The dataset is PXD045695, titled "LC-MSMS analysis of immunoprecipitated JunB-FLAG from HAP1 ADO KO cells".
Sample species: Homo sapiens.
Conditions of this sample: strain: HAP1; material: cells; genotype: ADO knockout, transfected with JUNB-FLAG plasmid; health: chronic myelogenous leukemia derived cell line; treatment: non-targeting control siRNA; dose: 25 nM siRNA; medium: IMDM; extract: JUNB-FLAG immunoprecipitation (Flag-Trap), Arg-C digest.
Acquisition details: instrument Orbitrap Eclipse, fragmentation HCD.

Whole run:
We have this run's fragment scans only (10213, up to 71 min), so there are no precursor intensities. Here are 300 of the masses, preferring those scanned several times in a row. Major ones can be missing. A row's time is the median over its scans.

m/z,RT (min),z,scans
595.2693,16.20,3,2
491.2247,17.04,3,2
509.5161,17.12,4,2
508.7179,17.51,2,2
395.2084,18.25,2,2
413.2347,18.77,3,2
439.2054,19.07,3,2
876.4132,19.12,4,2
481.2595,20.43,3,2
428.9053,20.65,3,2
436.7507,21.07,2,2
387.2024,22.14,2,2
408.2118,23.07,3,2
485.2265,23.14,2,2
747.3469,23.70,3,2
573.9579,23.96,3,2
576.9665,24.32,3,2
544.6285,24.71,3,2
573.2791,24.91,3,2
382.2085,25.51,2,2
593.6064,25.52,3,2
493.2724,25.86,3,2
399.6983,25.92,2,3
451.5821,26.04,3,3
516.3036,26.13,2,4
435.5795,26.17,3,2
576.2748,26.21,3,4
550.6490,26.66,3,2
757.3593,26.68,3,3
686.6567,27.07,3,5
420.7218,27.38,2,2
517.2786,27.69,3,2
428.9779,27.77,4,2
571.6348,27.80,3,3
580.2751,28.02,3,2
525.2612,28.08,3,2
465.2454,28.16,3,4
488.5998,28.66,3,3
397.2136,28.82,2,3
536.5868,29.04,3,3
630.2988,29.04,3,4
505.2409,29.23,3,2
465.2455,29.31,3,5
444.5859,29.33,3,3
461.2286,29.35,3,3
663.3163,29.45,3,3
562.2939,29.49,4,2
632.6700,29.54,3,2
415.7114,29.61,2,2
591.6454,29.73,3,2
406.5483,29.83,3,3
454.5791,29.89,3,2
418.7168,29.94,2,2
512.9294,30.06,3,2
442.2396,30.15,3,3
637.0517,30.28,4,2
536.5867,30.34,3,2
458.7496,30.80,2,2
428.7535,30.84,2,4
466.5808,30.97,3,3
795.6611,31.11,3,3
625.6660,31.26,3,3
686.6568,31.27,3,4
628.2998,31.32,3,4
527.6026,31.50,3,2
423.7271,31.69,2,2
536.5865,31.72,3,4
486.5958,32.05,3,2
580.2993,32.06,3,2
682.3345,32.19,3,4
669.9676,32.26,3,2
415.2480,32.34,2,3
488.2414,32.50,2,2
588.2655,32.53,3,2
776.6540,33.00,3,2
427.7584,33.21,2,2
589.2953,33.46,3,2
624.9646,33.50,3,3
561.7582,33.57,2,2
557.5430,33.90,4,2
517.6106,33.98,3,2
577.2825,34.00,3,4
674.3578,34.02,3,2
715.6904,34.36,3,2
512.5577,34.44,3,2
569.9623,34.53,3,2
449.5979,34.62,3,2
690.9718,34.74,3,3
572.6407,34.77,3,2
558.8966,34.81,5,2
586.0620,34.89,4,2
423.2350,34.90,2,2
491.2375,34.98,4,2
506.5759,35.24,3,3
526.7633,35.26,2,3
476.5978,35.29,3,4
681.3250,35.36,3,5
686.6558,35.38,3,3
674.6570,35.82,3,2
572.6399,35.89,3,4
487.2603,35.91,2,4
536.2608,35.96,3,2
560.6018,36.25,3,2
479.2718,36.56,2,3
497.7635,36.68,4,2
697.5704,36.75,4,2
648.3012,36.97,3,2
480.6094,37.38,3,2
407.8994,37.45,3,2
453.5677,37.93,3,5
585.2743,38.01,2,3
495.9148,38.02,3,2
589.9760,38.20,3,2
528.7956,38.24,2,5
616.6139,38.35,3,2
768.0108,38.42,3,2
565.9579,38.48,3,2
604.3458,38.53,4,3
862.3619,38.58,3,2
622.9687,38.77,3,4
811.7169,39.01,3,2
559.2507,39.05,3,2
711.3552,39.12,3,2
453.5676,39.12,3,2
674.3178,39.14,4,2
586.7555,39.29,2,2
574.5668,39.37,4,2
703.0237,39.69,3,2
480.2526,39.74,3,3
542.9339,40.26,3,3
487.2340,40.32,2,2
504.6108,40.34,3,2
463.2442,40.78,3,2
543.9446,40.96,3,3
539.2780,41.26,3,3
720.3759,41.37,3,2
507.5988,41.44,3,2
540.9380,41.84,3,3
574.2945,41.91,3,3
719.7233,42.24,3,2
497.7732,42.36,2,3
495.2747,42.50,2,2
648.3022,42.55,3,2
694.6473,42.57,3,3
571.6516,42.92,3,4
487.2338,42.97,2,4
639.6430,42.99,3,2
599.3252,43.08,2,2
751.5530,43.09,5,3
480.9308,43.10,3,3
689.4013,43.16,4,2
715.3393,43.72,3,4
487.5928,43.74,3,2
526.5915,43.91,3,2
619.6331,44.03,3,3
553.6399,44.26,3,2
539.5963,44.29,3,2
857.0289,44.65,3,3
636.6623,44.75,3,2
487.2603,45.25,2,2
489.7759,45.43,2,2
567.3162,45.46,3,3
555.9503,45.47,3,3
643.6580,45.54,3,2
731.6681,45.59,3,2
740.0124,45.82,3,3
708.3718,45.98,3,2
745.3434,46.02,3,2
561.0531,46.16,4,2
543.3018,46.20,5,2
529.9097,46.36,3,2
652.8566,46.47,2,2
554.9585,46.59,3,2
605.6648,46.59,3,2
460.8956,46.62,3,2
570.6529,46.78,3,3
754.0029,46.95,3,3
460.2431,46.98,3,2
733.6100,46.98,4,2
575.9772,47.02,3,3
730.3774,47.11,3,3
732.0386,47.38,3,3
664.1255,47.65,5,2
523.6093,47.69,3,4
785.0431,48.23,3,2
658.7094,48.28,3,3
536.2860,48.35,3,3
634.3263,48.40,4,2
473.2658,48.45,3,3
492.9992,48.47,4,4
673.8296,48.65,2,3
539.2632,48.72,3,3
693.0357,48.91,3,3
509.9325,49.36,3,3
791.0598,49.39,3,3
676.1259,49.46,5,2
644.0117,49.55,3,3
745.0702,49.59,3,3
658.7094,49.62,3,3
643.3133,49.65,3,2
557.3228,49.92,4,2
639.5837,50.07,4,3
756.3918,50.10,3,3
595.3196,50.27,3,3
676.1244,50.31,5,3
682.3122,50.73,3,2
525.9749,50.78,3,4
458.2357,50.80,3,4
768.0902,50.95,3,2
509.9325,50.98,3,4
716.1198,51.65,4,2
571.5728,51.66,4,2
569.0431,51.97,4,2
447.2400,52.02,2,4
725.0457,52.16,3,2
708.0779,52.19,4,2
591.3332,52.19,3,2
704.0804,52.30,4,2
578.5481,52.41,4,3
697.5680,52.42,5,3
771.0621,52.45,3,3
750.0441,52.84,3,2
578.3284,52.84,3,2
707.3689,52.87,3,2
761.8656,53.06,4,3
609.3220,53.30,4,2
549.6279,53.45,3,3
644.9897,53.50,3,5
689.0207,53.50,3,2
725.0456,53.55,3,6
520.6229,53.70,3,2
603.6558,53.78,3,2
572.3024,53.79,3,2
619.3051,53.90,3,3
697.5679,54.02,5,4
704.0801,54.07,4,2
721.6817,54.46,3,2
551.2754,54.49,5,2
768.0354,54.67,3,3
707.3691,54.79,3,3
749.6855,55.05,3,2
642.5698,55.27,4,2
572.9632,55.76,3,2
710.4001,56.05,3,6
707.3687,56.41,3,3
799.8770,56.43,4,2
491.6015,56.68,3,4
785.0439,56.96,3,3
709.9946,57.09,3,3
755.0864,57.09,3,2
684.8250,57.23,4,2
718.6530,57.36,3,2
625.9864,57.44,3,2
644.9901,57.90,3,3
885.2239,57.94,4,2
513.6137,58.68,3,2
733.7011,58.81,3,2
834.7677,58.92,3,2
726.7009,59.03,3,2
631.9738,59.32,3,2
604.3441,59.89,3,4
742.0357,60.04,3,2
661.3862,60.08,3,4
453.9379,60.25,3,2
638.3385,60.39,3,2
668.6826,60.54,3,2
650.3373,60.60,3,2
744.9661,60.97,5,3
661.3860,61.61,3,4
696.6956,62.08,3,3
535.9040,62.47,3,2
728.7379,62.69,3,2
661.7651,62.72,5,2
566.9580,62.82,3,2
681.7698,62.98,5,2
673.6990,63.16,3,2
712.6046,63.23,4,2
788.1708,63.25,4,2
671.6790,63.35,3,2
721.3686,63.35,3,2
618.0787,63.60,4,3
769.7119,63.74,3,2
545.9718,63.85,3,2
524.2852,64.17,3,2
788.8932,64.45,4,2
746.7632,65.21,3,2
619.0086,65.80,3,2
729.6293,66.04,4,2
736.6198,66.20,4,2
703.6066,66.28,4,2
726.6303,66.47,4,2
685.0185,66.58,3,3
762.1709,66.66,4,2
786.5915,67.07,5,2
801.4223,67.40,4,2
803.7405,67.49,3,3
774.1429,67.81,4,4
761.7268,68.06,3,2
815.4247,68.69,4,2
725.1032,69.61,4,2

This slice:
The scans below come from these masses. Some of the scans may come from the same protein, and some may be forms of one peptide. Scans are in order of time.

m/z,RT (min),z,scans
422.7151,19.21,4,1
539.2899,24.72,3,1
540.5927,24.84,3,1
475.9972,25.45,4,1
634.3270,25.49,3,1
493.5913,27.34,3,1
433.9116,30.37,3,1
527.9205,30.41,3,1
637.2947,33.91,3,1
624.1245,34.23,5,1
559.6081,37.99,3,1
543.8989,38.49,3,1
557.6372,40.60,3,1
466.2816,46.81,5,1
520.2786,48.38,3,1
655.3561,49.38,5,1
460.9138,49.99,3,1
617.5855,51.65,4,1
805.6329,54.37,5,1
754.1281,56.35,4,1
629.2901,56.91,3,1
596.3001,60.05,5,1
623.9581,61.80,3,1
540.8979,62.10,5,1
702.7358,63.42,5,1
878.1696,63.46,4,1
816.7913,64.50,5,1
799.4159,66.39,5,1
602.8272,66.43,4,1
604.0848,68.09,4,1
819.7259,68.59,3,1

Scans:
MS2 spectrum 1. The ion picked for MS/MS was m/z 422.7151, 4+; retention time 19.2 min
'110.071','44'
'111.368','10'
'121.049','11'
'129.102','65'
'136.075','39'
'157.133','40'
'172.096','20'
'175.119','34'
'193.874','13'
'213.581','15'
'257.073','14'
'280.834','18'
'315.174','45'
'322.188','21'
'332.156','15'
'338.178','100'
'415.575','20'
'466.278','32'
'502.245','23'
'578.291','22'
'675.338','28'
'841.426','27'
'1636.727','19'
Matched peaks: none made
Candidate: none found

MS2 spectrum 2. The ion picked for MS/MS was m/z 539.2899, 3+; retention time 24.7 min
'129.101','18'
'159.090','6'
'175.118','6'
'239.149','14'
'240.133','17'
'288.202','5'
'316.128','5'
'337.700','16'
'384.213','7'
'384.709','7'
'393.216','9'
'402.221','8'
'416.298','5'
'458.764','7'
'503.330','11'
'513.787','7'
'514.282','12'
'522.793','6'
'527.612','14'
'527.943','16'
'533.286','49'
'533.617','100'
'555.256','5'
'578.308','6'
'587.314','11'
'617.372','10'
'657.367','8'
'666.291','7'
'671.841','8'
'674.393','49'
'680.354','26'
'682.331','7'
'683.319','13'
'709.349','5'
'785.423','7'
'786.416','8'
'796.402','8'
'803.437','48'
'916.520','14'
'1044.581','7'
Matched peaks: 533.62 (prec-NH3^3), 533.29 (prec-H2O^3), 674.39 (y6), 803.44 (y7), 680.35 (y11^2), 240.13 (b2-NH3), 337.70 (y6^2), 916.52 (y8), 239.15 (b2-H2O), 683.32 (b5-NH3), 514.28 (y9-NH3^2), 503.33 (y4), 587.31 (y10^2), 617.37 (y5), 393.22 (y7-H2O^2), 796.40 (b6-NH3), 657.37 (y6-NH3), 402.22 (y7^2), 786.42 (y7-NH3), 671.84 (y11-NH3^2), 785.42 (y7-H2O), 682.33 (b5-H2O), 458.76 (y8^2), 1044.58 (y9), 513.79 (y9-H2O^2), 578.31 (y10-H2O^2), 159.09 (immonium W), 522.79 (y9^2), 175.12 (y1), 288.20 (y2), 316.13 (int. WE), 416.30 (y3), 555.26 (b4-NH3)
Candidate: QKWEQIEGNSKLR
Match confidence: firm, 99%

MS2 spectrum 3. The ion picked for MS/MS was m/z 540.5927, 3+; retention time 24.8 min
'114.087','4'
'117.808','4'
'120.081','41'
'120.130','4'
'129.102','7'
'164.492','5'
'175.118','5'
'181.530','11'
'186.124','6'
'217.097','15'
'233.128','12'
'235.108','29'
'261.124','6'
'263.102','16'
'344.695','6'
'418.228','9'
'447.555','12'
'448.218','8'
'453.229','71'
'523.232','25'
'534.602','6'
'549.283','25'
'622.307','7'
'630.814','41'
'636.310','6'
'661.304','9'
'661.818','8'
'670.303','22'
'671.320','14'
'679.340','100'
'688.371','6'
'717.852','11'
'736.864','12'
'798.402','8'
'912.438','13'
Matched peaks: 679.34 (y11^2), 453.23 (y11^3), 120.08 (immonium F), 630.81 (y10^2), 235.11 (a2), 549.28 (b9^2), 523.23 (y4), 670.30 (y5), 263.10 (b2), 912.44 (y7), 233.13 (int. PY-CO), 736.86 (y12^2), 798.40 (y6), 622.31 (y10-NH3^2), 261.12 (int. PY), 186.12 (int. GK), 175.12 (y1)
Candidate: FDPYGKNKFSTC(+57.02)R
Match confidence: firm, 99%

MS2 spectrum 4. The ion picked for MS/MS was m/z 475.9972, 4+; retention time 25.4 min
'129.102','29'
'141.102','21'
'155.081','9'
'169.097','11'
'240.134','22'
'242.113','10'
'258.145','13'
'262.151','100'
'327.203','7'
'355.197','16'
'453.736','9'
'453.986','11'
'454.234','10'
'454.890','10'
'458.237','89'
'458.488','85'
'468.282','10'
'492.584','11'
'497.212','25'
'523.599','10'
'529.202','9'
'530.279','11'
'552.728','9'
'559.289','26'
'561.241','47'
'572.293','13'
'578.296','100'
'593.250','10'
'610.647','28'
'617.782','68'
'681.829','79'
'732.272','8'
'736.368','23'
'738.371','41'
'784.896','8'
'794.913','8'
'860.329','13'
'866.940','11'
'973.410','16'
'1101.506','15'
Matched peaks: 578.30 (y15^3), 262.15 (y2), 458.24 (y16^4), 458.49 (y16^4 M+1), 681.83 (y11^2), 617.78 (y10^2), 561.24 (y9^2), 738.37 (y12^2), 610.65 (y16^3), 559.29 (y14^3), 497.21 (y8^2), 240.13 (int. GSL-H2O), 141.10 (a2), 355.20 (int. PGSL), 258.15 (int. GSL), 169.10 (b2), 866.94 (y15^2), 530.28 (y13^3), 492.58 (y12^3), 454.89 (y11^3), 468.28 (int. PGSLI), 242.11 (int. PGS), 155.08 (int. PG), 552.73 (y9-NH3^2), 794.91 (y13^2)
Candidate: APGSLIKLQGC(+57.02)RENDSR
Match confidence: firm, 99%

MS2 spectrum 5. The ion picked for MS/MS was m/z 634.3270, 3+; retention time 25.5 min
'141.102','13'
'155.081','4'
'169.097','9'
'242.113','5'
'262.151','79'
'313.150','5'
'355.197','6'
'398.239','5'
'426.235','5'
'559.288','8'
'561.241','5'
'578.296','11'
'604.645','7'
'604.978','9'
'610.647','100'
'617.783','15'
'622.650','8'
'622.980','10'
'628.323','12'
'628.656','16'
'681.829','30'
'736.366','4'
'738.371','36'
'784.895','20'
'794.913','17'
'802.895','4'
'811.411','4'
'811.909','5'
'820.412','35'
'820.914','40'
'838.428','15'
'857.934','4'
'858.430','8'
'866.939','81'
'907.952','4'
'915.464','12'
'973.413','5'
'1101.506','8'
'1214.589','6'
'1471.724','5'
The same neutral mass as scan 4, at another charge and at about the same time. The peaks in common include that scan's y10^2, y11^2, y12^2, y13^2, y14^3, y15^2, y15^3 and y16^3.
Matched peaks: 610.65 (y16^3), 866.94 (y15^2), 262.15 (y2), 820.91 (b15^2 M+1), 738.37 (y12^2), 820.41 (b15^2), 681.83 (y11^2), 794.91 (y13^2), 628.66 (prec-NH3^3), 617.78 (y10^2), 838.43 (y14^2), 141.10 (a2), 915.46 (y16^2), 628.32 (prec-H2O^3), 578.30 (y15^3), 169.10 (b2), 858.43 (y15-NH3^2), 559.29 (y14^3), 355.20 (int. PGSL), 561.24 (y9^2), 811.91 (b15-H2O^2 M+1), 398.24 (a5), 426.24 (b5), 313.15 (b4), 242.11 (int. PGS), 811.41 (b15-H2O^2), 155.08 (int. PG), 857.93 (y15-H2O^2)
Candidate: APGSLIKLQGC(+57.02)RENDSR
Match confidence: firm, 99%

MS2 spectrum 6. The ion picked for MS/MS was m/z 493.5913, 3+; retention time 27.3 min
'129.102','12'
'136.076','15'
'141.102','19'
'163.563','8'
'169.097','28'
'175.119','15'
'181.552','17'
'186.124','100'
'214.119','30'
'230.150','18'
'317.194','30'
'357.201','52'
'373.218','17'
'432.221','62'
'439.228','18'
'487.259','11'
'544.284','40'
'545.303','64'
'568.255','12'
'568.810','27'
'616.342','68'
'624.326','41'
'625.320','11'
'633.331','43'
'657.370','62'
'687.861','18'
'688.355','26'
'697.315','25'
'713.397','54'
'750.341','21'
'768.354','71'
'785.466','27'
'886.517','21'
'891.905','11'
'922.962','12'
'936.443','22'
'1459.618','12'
Matched peaks: 186.12 (a2), 657.37 (y6), 633.33 (y11^2), 624.33 (y11-H2O^2), 544.28 (y5), 214.12 (b2), 785.47 (y7), 568.81 (y10^2), 886.52 (y8), 373.22 (y3), 175.12 (y1), 136.08 (immonium Y), 487.26 (y4)
Candidate: NVESYTKLGNPTR
Match confidence: firm, 99%
Likely interfering peptide: SLHTEEAPALDAAR [z=3] - 317.19 (y3), 432.22 (y4), 439.23 (b4), 545.30 (y5), 616.34 (y6), 697.32 (b6), 713.40 (y7), 768.35 (b7), 936.44 (b9)

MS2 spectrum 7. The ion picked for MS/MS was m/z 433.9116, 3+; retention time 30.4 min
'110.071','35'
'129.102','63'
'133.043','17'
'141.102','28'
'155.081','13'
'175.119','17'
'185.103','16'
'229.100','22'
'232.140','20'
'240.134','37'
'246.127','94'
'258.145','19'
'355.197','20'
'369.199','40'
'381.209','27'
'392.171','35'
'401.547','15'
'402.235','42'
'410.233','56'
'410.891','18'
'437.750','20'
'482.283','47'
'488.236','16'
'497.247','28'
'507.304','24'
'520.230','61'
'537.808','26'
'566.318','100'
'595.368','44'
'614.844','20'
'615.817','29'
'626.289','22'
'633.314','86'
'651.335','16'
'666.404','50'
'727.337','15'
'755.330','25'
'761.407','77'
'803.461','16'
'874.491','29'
Against scan 5, the neutral mass is about 601.25 Da lighter. Shifted by that mass, divided by the ion's charge: that scan's y11^2 to 381.21 (y6^2 here), y12^2 to 437.75 (y7^2 here), y14^2 to 537.81 (y9^2 here), y15^2 to 566.32 (y10^2 here), y16^2 to 614.84 (y11^2 here).
Matched peaks: 566.32 (y10^2), 633.31 (y5), 761.41 (y6), 520.23 (y4), 410.23 (y11^3), 240.13 (int. GSL-H2O), 392.17 (y3), 874.49 (y7), 141.10 (a2), 381.21 (y6^2), 537.81 (y9^2), 614.84 (y11^2), 355.20 (int. PGSL), 437.75 (y7^2), 258.15 (int. GSL), 133.04 (immonium C(cam)), 175.12 (y1)
Candidate: APGSLIKLQGC(+57.02)R
Match confidence: firm, 99%
Likely interfering peptide: C(+57.02)LPRQDEEKPLHALLHGR [z=5] - 232.14 (y2), 369.20 (y3), 482.28 (y4), 595.37 (y5), 666.40 (y6), 803.46 (y7)

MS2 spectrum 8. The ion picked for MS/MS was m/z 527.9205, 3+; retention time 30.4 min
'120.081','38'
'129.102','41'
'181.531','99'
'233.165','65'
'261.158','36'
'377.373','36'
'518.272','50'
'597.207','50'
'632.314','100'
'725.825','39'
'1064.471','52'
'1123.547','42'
Matched peaks: 632.31 (y5), 233.17 (a2), 1064.47 (b10), 518.27 (y4), 120.08 (immonium F), 261.16 (b2)
Candidate: FIASVTDSENTNQR
Match confidence: tentative, 60%

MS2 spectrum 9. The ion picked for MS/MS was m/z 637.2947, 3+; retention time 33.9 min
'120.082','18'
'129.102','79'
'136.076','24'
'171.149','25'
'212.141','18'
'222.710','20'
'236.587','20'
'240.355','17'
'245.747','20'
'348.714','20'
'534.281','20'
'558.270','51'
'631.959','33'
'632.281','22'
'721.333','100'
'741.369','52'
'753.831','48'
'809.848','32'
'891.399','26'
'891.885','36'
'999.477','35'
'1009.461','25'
Matched peaks: 721.33 (y5), 558.27 (y4), 753.83 (y11^2), 891.40 (y13^2), 1009.46 (y7), 136.08 (immonium Y), 120.08 (immonium F)
Candidate: KFQYGNYC(+57.02)KYYGYR
Match confidence: good, 90%

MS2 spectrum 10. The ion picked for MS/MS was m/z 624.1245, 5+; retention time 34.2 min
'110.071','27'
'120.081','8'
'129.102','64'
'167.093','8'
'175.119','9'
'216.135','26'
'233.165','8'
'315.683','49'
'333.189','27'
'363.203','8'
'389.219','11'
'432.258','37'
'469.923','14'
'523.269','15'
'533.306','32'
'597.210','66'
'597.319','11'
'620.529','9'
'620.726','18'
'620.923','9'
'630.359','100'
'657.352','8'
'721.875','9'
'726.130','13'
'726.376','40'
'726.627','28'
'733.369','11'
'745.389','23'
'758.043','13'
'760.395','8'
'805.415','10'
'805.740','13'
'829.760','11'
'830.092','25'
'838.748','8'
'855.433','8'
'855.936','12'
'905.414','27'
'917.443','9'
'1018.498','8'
Matched peaks: 630.36 (y6), 315.68 (y6^2), 432.26 (y4), 533.31 (y5), 333.19 (y3), 905.41 (y8), 110.07 (immonium H), 216.14 (b2), 830.09 (b22^3 M+1), 745.39 (y7), 620.73 (prec-NH3^5), 469.92 (b13^3), 855.94 (y15^2 M+1), 389.22 (int. FLQ), 829.76 (b22^3), 620.53 (prec-H2O^5), 620.92 (prec-NH3^5 M+1), 721.88 (y13-NH3^2), 175.12 (y1), 855.43 (y15^2), 120.08 (immonium F), 363.20 (b3), 1018.50 (y9)
Candidate: SKFLQVHASSGHKYSLKEALC(+57.02)DPTVASR
Match confidence: good, 90%

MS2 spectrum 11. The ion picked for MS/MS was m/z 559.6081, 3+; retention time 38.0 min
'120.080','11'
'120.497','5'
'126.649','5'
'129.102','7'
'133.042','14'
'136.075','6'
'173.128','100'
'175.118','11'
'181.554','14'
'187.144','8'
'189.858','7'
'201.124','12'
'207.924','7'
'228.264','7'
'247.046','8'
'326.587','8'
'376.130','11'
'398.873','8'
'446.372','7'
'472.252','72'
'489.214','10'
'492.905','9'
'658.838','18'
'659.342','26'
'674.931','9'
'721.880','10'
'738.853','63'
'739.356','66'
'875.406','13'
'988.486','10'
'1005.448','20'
Matched peaks: 173.13 (a2), 472.25 (y4), 739.36 (y12^2 M+1), 738.85 (y12^2), 659.34 (y11^2 M+1), 658.84 (y11^2), 133.04 (immonium C(cam)), 875.41 (y7), 201.12 (b2), 376.13 (int. C(+57.02)SQ), 175.12 (y1), 489.21 (int. LC(+57.02)SQ), 988.49 (y8), 492.91 (y12^3)
Candidate: SLC(+57.02)SQLLC(+57.02)KDPAER
Match confidence: good, 90%

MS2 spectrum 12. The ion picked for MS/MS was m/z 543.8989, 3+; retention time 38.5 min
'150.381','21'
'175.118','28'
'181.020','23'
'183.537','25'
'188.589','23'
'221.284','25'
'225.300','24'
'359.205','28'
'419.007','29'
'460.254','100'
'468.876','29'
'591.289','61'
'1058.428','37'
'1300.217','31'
Matched peaks: 1058.43 (b11), 175.12 (y1)
Candidate: MAAAEEEDGGPEGPNR
Match confidence: speculative, 25%

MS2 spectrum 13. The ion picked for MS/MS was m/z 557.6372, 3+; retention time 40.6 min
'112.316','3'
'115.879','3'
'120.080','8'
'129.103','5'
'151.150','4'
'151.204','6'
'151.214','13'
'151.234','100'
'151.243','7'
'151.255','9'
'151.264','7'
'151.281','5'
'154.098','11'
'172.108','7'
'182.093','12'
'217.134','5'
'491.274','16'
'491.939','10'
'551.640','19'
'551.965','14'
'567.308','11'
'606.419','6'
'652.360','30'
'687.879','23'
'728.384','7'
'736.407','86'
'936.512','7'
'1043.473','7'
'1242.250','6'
Matched peaks: 736.41 (y13^2), 652.36 (y11^2), 687.88 (y12^2), 551.64 (prec-H2O^3), 491.27 (y13^3), 551.97 (prec-NH3^3), 182.09 (b2-H2O), 567.31 (y9^2), 120.08 (immonium F), 172.11 (a2)
Candidate: QAPAGLPRETLFQSR
Match confidence: good, 90%

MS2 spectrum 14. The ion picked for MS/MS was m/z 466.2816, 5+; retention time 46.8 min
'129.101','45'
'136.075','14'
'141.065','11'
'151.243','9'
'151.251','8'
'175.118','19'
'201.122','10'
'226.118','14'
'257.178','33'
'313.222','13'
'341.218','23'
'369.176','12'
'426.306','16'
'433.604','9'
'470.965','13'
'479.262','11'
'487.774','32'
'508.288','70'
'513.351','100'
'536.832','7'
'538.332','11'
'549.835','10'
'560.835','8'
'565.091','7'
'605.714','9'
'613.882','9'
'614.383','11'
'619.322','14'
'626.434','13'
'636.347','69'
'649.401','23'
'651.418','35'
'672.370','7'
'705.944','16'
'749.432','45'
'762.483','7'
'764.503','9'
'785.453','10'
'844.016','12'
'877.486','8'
Matched peaks: none made
Candidate: no reliable match

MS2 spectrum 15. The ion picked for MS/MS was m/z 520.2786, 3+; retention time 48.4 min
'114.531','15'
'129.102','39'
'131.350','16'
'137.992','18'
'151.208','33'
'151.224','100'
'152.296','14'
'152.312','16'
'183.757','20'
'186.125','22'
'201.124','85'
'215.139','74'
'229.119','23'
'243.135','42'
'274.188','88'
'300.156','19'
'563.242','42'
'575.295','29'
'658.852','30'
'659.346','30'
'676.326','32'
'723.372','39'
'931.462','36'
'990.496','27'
Matched peaks: 274.19 (y2), 201.12 (int. LS), 215.14 (a2), 243.14 (b2), 723.37 (y12^2), 931.46 (y7), 658.85 (y11^2), 575.30 (y4), 229.12 (int. LD), 300.16 (b3)
Candidate: LEGLSKQLDWDVR
Match confidence: firm, 99%

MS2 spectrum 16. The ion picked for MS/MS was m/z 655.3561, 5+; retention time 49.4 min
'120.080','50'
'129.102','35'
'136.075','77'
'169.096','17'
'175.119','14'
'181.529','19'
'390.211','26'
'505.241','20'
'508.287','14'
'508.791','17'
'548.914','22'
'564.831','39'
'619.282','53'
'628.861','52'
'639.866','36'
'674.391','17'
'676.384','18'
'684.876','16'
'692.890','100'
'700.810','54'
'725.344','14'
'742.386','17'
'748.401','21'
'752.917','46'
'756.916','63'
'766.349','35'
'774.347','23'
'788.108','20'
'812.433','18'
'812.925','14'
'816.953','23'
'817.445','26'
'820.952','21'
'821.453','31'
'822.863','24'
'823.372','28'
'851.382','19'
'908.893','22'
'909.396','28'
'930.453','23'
Matched peaks: 692.89 (y11^2), 756.92 (y12^2), 628.86 (y10^2), 752.92 (b14^2), 564.83 (y9^2), 639.87 (b12^2), 821.45 (y13^2 M+1), 816.95 (b15^2), 820.95 (y13^2), 748.40 (y12-NH3^2), 812.43 (y13-NH3^2), 508.79 (y8^2 M+1), 674.39 (b6), 508.29 (y8^2), 175.12 (y1)
Candidate: KLISTMPGIHLSPEQQQQQLQSLREQVR
Match confidence: good, 90%

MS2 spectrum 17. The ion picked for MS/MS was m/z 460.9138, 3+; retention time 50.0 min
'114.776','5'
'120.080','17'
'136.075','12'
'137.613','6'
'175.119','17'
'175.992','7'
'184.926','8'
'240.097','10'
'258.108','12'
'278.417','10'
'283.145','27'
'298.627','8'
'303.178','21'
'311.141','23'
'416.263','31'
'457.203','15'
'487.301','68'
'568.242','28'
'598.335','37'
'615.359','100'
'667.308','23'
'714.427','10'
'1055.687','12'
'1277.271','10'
Matched peaks: 615.36 (y5), 487.30 (y4), 598.34 (y5-NH3), 416.26 (y3), 568.24 (b4), 283.15 (a2), 311.14 (b2), 667.31 (b5), 303.18 (y2), 120.08 (immonium F), 175.12 (y1), 136.08 (immonium Y), 258.11 (int. EQ), 240.10 (int. EQ-H2O), 714.43 (y6)
Candidate: FYEQVVQAIQR
Match confidence: firm, 99%

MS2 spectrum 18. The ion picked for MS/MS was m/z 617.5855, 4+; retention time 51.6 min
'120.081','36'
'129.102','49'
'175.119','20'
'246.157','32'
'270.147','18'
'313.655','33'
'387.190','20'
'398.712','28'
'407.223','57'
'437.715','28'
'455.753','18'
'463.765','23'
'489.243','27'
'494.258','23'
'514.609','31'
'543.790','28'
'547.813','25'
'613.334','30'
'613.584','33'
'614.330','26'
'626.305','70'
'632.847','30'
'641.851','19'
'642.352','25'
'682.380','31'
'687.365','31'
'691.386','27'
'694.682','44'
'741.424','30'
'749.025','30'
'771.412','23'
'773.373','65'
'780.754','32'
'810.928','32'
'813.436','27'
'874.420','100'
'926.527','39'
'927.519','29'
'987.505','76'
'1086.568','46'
Matched peaks: 874.42 (y7), 987.51 (y8), 626.31 (y5), 773.37 (y6), 407.22 (b6^2), 1086.57 (y9), 926.53 (b7), 120.08 (b2-H2O^2), 613.58 (prec-NH3^4 M+1), 313.66 (y5^2), 246.16 (y2), 682.38 (b12-H2O^2), 687.37 (y12^2), 514.61 (y14^3), 613.33 (prec-NH3^4), 632.85 (b11-H2O^2), 437.72 (y7^2), 543.79 (y9^2), 398.71 (b6-NH3^2), 813.44 (b6), 489.24 (y4), 691.39 (b12^2), 642.35 (b11^2 M+1), 547.81 (b9^2), 463.77 (b7^2), 771.41 (y14^2), 494.26 (y8^2), 175.12 (y1), 387.19 (y6^2), 641.85 (b11^2), 270.15 (int. PAT)
Candidate: KQWRVDLPATSVVITFHNEAR
Match confidence: firm, 99%

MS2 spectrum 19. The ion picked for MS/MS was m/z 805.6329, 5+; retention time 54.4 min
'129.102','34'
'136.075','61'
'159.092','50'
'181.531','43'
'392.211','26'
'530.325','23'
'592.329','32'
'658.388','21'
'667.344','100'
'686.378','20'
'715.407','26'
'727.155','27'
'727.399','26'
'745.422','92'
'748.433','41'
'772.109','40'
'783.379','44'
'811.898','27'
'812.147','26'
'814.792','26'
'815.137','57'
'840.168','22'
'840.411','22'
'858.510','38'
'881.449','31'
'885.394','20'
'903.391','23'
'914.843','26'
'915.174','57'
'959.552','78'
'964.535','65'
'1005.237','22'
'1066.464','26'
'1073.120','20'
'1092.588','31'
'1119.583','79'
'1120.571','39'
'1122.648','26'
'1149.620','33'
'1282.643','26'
Matched peaks: none made
Candidate: unidentified

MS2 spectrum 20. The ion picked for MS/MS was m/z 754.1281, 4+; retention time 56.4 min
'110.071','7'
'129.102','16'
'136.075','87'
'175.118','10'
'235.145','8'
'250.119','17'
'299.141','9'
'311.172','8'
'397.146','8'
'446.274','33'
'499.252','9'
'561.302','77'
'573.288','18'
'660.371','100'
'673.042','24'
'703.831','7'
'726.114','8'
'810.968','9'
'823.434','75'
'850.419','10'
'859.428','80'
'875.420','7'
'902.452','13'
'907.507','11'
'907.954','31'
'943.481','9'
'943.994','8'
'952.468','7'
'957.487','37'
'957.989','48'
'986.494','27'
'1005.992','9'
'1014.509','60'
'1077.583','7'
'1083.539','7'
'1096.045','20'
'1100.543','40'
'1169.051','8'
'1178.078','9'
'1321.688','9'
Matched peaks: 660.37 (y6), 136.08 (immonium Y), 859.43 (b16^2), 561.30 (y5), 823.43 (y7), 1014.51 (b19^2), 957.99 (b18^2 M+1), 1100.54 (y9), 957.49 (b18^2), 446.27 (y4), 907.95 (b17^2), 986.49 (y8), 1096.05 (b20^2), 573.29 (b16^3), 175.12 (y1), 850.42 (b16-H2O^2), 1005.99 (b19-NH3^2), 1169.05 (b21-NH3^2), 311.17 (int. PVN), 397.15 (int. HSGD), 1077.58 (b10), 110.07 (immonium H)
Candidate: AKSMKFVDGLMIHSGDPVNYYVDTAVR
Match confidence: good, 90%

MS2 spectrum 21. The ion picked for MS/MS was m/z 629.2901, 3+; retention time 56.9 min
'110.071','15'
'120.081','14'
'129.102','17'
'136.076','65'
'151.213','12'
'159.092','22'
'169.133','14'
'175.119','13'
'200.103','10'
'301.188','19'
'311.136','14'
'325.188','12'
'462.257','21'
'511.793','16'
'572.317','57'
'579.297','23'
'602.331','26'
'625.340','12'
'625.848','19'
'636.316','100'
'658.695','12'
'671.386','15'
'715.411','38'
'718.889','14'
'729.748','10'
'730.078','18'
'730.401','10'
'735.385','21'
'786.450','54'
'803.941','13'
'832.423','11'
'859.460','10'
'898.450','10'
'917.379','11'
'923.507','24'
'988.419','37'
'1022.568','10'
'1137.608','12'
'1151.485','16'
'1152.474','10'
Matched peaks: 636.32 (y6), 136.08 (immonium Y), 572.32 (y6-CH4SO), 988.42 (b8), 579.30 (y5), 159.09 (immonium W), 735.39 (y7), 1151.49 (b9), 671.39 (y7-CH4SO), 120.08 (immonium F), 175.12 (y1), 917.38 (b7), 898.45 (y8)
Candidate: WPDFNQEAYVGGTM(+15.99)VR
Match confidence: good, 90%
Likely interfering peptide: QAEPVQKQGLWLDVHALGELQR [z=4] - 200.10 (b2), 602.33 (y5), 715.41 (y6), 786.45 (y7), 923.51 (y8), 1137.61 (y10)

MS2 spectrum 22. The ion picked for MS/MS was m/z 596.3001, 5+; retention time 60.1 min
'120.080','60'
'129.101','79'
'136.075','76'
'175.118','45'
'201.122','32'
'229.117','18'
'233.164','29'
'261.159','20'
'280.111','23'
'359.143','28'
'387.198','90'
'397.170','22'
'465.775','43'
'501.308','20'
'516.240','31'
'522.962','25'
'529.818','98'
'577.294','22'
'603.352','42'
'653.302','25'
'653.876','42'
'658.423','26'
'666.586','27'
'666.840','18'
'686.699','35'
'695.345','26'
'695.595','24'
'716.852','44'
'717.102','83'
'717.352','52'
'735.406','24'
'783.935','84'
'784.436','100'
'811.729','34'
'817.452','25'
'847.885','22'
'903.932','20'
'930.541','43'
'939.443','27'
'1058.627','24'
Matched peaks: 387.20 (y3), 136.08 (immonium Y), 120.08 (immonium F), 175.12 (y1), 811.73 (y21^3), 201.12 (b2), 516.24 (y4), 939.44 (y15^2), 695.35 (b19^3), 653.30 (y5), 577.29 (y9^2), 903.93 (y14^2)
Candidate: LSDTKAAGEVKALDDFYKMLQHEPDR
Match confidence: good, 90%

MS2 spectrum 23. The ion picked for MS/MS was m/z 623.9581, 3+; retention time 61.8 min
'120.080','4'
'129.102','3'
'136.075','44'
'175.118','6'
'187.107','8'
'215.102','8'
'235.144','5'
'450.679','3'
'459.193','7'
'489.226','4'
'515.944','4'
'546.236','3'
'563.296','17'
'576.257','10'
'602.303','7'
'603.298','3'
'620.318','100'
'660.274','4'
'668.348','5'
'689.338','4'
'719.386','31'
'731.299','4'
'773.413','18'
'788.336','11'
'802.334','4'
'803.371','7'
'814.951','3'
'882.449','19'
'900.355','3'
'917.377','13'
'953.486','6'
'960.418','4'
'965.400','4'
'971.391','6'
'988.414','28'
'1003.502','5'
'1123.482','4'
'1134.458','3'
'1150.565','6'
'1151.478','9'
Relative to scan 21, the neutral mass is about 16.00 Da lighter. Shared peaks include scan 21's b7, b8, b9 and y1. Moved by the same mass: scan 21's y5 to 563.30, y6 to 620.32, y7 to 719.39, y8 to 882.45.
Matched peaks: 620.32 (y6), 136.08 (immonium Y), 719.39 (y7), 988.41 (b8), 882.45 (y8), 563.30 (y5), 917.38 (b7), 788.34 (b6), 1151.48 (b9), 602.30 (y6-H2O), 175.12 (y1), 971.39 (b8-NH3), 953.49 (y9), 120.08 (immonium F), 731.30 (int. PDFNQE), 960.42 (a8), 660.27 (b5), 1123.48 (a9), 1134.46 (b9-NH3), 546.24 (b4), 900.36 (b7-NH3)
Candidate: WPDFNQEAYVGGTMVR
Match confidence: firm, 99%

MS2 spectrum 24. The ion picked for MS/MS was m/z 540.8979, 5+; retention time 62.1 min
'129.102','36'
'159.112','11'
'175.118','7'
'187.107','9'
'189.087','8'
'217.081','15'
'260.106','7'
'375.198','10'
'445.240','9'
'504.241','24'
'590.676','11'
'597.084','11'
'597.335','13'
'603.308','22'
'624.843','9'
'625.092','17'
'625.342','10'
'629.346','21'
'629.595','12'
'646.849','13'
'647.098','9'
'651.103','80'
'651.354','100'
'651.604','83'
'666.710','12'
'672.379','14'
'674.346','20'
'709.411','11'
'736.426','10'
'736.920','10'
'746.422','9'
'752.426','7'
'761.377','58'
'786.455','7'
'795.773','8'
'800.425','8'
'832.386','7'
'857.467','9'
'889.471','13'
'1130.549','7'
Matched peaks: 761.38 (y7), 504.24 (y4), 603.31 (y5), 674.35 (y6), 672.38 (y12^2), 889.47 (y8), 666.71 (y18^3), 159.11 (a2), 590.68 (y16^3), 709.41 (y19^3), 375.20 (y3), 736.43 (y13^2), 445.24 (y8^2), 187.11 (b2), 800.43 (b14^2), 795.77 (y21^3), 1130.55 (b10), 175.12 (y1)
Candidate: VSEMQKLDAQVKELVLKSAVEAER
Match confidence: firm, 99%

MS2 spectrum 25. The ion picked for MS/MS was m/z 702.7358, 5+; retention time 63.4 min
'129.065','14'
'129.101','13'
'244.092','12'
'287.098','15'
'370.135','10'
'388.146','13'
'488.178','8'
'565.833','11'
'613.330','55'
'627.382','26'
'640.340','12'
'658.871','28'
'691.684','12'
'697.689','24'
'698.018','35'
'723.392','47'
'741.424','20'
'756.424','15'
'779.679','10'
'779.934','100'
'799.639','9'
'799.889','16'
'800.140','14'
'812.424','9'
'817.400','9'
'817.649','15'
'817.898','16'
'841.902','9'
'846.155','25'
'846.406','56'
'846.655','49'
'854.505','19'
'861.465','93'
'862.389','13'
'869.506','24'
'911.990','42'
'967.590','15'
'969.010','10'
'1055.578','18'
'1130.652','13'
Matched peaks: 627.38 (y5), 869.51 (y7), 1055.58 (y8), 756.42 (y6), 129.07 (b2), 862.39 (y20^3), 244.09 (b3), 779.68 (y18^3), 812.42 (b9)
Candidate: GADAAQAKVLTFLDSHC(+57.02)EC(+57.02)NEHWLEPLLER
Match confidence: good, 90%

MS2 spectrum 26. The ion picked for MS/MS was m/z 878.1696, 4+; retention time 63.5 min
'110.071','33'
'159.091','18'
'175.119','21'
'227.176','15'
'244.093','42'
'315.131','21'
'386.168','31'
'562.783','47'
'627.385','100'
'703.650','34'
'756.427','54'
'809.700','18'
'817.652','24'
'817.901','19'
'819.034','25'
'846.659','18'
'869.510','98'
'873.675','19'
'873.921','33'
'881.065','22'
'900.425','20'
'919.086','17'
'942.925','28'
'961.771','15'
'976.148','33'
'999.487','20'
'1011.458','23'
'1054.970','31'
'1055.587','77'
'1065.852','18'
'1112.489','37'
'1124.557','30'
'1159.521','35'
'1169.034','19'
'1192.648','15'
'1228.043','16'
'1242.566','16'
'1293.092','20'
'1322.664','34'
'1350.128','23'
The same neutral mass as scan 25, at another charge and at about the same time. Recurring here: scan 25's b3, y5, y6, y7 and y8.
Matched peaks: 627.39 (y5), 869.51 (y7), 1055.59 (y8), 756.43 (y6), 244.09 (b3), 1112.49 (y17^2), 1159.52 (b21^2), 703.65 (y16^3), 873.92 (prec-NH3^4), 110.07 (immonium H), 386.17 (b5), 1054.97 (y16^2), 942.93 (y14^2), 819.03 (b22^3), 1011.46 (y15^2), 881.07 (b23^3), 315.13 (b4), 175.12 (y1), 1293.09 (y20^2), 999.49 (y24^3), 873.68 (prec-H2O^4), 1169.03 (y18^2), 1065.85 (y26^3), 159.09 (immonium W), 1242.57 (y19^2), 1228.04 (b22^2), 961.77 (b25^3), 227.18 (int. LL), 1192.65 (y9)
Candidate: GADAAQAKVLTFLDSHC(+57.02)EC(+57.02)NEHWLEPLLER
Match confidence: firm, 99%

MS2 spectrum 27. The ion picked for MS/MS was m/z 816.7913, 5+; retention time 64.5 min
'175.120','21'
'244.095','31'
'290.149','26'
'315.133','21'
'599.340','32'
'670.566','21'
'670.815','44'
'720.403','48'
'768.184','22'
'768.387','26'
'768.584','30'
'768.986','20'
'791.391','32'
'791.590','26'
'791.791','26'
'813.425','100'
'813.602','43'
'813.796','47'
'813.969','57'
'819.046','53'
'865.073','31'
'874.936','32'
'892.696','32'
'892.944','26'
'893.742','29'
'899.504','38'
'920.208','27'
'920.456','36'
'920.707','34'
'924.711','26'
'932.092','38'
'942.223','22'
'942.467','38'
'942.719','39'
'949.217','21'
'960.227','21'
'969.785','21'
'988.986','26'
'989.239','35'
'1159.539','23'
Relative to scan 26, the neutral mass is about 570.27 Da heavier. Shared peaks include scan 26's b3, b4, b22^3 and y1. Shifted by that mass, divided by the ion's charge: that scan's y16^3 to 893.74 (y21^3 here).
Matched peaks: 813.43 (b16^2), 819.05 (b22^3), 720.40 (y12^2), 932.09 (y22^3), 599.34 (y10^2), 244.10 (b3), 768.58 (y32^5 M+2), 893.74 (y21^3), 290.15 (y2), 768.39 (y32^5 M+1), 768.18 (y32^5), 175.12 (y1), 315.13 (b4), 969.79 (y23^3)
Candidate: GADAAQAKVLTFLDSHC(+57.02)EC(+57.02)NEHWLEPLLERVAEDR
Match confidence: good, 90%

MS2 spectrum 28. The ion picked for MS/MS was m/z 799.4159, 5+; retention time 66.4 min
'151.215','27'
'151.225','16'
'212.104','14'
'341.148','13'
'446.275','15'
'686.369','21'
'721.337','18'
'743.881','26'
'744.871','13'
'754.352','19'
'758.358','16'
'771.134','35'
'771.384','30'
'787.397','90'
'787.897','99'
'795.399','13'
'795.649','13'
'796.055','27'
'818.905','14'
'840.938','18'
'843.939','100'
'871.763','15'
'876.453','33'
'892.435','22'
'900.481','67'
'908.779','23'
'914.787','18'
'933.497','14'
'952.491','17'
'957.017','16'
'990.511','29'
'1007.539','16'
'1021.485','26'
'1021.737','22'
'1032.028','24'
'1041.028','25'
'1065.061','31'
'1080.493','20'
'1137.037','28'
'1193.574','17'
Matched peaks: 843.94 (y14^2), 787.90 (y13^2 M+1), 787.40 (y13^2), 900.48 (y15^2), 876.45 (b16^2), 1065.06 (y18^2), 990.51 (b18^2), 743.88 (y12^2), 1041.03 (b19^2), 1032.03 (b19-H2O^2), 686.37 (y11^2), 840.94 (b15^2), 957.02 (y16^2), 1007.54 (y17^2), 446.28 (y4)
Candidate: AFYGLKQVEKANEAMAIDTLLISDELFRHQDVATR
Match confidence: good, 90%

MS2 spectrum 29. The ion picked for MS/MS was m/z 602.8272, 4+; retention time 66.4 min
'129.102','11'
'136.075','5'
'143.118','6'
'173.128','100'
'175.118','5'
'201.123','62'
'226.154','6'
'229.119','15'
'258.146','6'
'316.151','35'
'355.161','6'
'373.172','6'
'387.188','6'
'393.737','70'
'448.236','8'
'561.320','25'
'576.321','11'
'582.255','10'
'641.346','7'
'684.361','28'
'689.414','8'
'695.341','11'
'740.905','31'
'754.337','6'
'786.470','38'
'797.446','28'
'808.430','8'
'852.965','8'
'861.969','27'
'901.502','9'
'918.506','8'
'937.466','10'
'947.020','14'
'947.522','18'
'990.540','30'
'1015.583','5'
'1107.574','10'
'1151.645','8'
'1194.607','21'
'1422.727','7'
Matched peaks: 173.13 (a2), 393.74 (y6^2), 201.12 (b2), 786.47 (y6), 316.15 (b3), 740.91 (y12^2), 990.54 (y17^2), 797.45 (y13^2), 684.36 (y11^2), 861.97 (y14^2), 561.32 (y4), 947.52 (y16^2 M+1), 229.12 (int. LD), 947.02 (y16^2), 576.32 (y9^2), 901.50 (y7), 918.51 (y15^2), 448.24 (y3), 689.41 (y5), 1151.65 (y9), 852.97 (y14-H2O^2), 226.15 (int. PK), 258.15 (int. LSG), 387.19 (int. SGLE), 373.17 (int. DLSG), 175.12 (y1)
Candidate: SLDLSGLELLSEHLDPKLLC(+57.02)R
Match confidence: firm, 99%

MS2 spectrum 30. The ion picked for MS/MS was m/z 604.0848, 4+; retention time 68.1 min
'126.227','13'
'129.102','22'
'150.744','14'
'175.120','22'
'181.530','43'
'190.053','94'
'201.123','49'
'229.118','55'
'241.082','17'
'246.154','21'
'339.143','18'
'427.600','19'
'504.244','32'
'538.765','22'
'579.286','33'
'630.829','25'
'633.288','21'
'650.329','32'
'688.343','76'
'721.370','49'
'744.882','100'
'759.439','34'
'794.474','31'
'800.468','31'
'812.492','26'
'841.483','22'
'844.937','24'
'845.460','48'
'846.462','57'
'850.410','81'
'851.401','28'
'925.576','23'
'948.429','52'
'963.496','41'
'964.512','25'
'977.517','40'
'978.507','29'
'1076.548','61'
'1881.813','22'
Matched peaks: 744.88 (y13^2), 688.34 (y12^2), 948.43 (y8), 504.24 (y4), 794.47 (b7-H2O), 812.49 (b7), 630.83 (y11^2), 844.94 (y15^2), 925.58 (b8), 175.12 (y1), 841.48 (b15^2), 538.77 (y9^2), 633.29 (y5)
Candidate: KLLEIQSLLDAIKSEVEAEER
Match confidence: firm, 99%

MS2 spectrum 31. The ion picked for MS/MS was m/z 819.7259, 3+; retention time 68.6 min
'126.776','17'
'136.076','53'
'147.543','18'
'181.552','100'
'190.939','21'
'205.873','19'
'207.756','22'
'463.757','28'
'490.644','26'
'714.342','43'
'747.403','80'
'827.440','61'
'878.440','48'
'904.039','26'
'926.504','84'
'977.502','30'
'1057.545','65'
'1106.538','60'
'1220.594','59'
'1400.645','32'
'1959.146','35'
Matched peaks: 926.50 (b8), 747.40 (y7), 1057.55 (b9), 827.44 (b7), 1106.54 (y10), 1220.59 (b10), 136.08 (immonium Y), 878.44 (y8), 714.34 (b6), 1400.65 (y12), 463.76 (b8^2)
Candidate: RDLAEEIVMYMNNMSSPLTSR
Match confidence: good, 90%

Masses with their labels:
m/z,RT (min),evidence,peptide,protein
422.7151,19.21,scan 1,not assigned,-
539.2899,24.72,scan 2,QKWEQIEGNSKLR,GALNT2
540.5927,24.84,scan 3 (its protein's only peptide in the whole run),FDPYGKNKFSTC(+57.02)R,CRIPT (rests on one peptide)
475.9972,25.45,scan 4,APGSLIKLQGC(+57.02)RENDSR,GALNT2
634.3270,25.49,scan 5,APGSLIKLQGC(+57.02)RENDSR,GALNT2
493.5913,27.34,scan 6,NVESYTKLGNPTR,RPN1
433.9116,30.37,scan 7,APGSLIKLQGC(+57.02)R,GALNT2
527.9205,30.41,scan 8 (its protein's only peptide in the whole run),FIASVTDSENTNQR (uncertain),"BRCA2, if the peptide is right (rests on one peptide)"
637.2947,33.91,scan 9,KFQYGNYC(+57.02)KYYGYR,MEPCE
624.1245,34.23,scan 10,SKFLQVHASSGHKYSLKEALC(+57.02)DPTVASR,PELO
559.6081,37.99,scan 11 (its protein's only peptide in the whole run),SLC(+57.02)SQLLC(+57.02)KDPAER,GRK6 (rests on one peptide)
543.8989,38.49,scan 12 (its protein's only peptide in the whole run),MAAAEEEDGGPEGPNR (only a guess),"RNF5, if the peptide is right (rests on one peptide)"
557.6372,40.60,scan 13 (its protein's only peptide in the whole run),QAPAGLPRETLFQSR,ZNF777 (rests on one peptide)
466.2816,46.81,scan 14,not assigned,-
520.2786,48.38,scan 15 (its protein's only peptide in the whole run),LEGLSKQLDWDVR,CERS6 (rests on one peptide)
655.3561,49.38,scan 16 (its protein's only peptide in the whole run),KLISTMPGIHLSPEQQQQQLQSLREQVR,MED9 (rests on one peptide)
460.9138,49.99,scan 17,FYEQVVQAIQR,PELO
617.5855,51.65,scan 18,KQWRVDLPATSVVITFHNEAR,GALNT2
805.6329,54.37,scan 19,not assigned,-
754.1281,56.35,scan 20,AKSMKFVDGLMIHSGDPVNYYVDTAVR,RPS3
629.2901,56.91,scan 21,WPDFNQEAYVGGTM(+15.99)VR,GALNT2
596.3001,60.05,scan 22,LSDTKAAGEVKALDDFYKMLQHEPDR,PELO
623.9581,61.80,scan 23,WPDFNQEAYVGGTMVR,GALNT2
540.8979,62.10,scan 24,VSEMQKLDAQVKELVLKSAVEAER,RPN1
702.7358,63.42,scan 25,GADAAQAKVLTFLDSHC(+57.02)EC(+57.02)NEHWLEPLLER,GALNT2
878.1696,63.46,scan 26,GADAAQAKVLTFLDSHC(+57.02)EC(+57.02)NEHWLEPLLER,GALNT2
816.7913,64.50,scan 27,GADAAQAKVLTFLDSHC(+57.02)EC(+57.02)NEHWLEPLLERVAEDR,GALNT2
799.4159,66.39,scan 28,AFYGLKQVEKANEAMAIDTLLISDELFRHQDVATR,PELO
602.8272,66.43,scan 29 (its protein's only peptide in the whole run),SLDLSGLELLSEHLDPKLLC(+57.02)R,LRWD1 (rests on one peptide)
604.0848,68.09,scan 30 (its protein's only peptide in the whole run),KLLEIQSLLDAIKSEVEAEER,MRFAP1L2 (rests on one peptide)
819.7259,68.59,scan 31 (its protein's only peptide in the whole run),RDLAEEIVMYMNNMSSPLTSR,DENND4A (rests on one peptide)

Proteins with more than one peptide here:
- Scans 2, 4, 5, 7, 18, 21, 23, 25, 26 and 27: 7 peptides of Polypeptide N-acetylgalactosaminyltransferase 2 (GALNT2, Q10471). These scans cover residues 78-93, 129-149, 211-245 and 503-532 of its 571 residues.
- Scans 6 and 24: 2 peptides of Dolichyl-diphosphooligosaccharide--protein glycosyltransferase subunit 1 (RPN1, P04843). These scans cover residues 181-193 and 548-571 of its 607 residues.
- Scans 10, 17, 22 and 28: 4 peptides of Protein pelota homolog (PELO, Q9BRX2). These scans cover residues 185-195 and 238-326 of its 385 residues.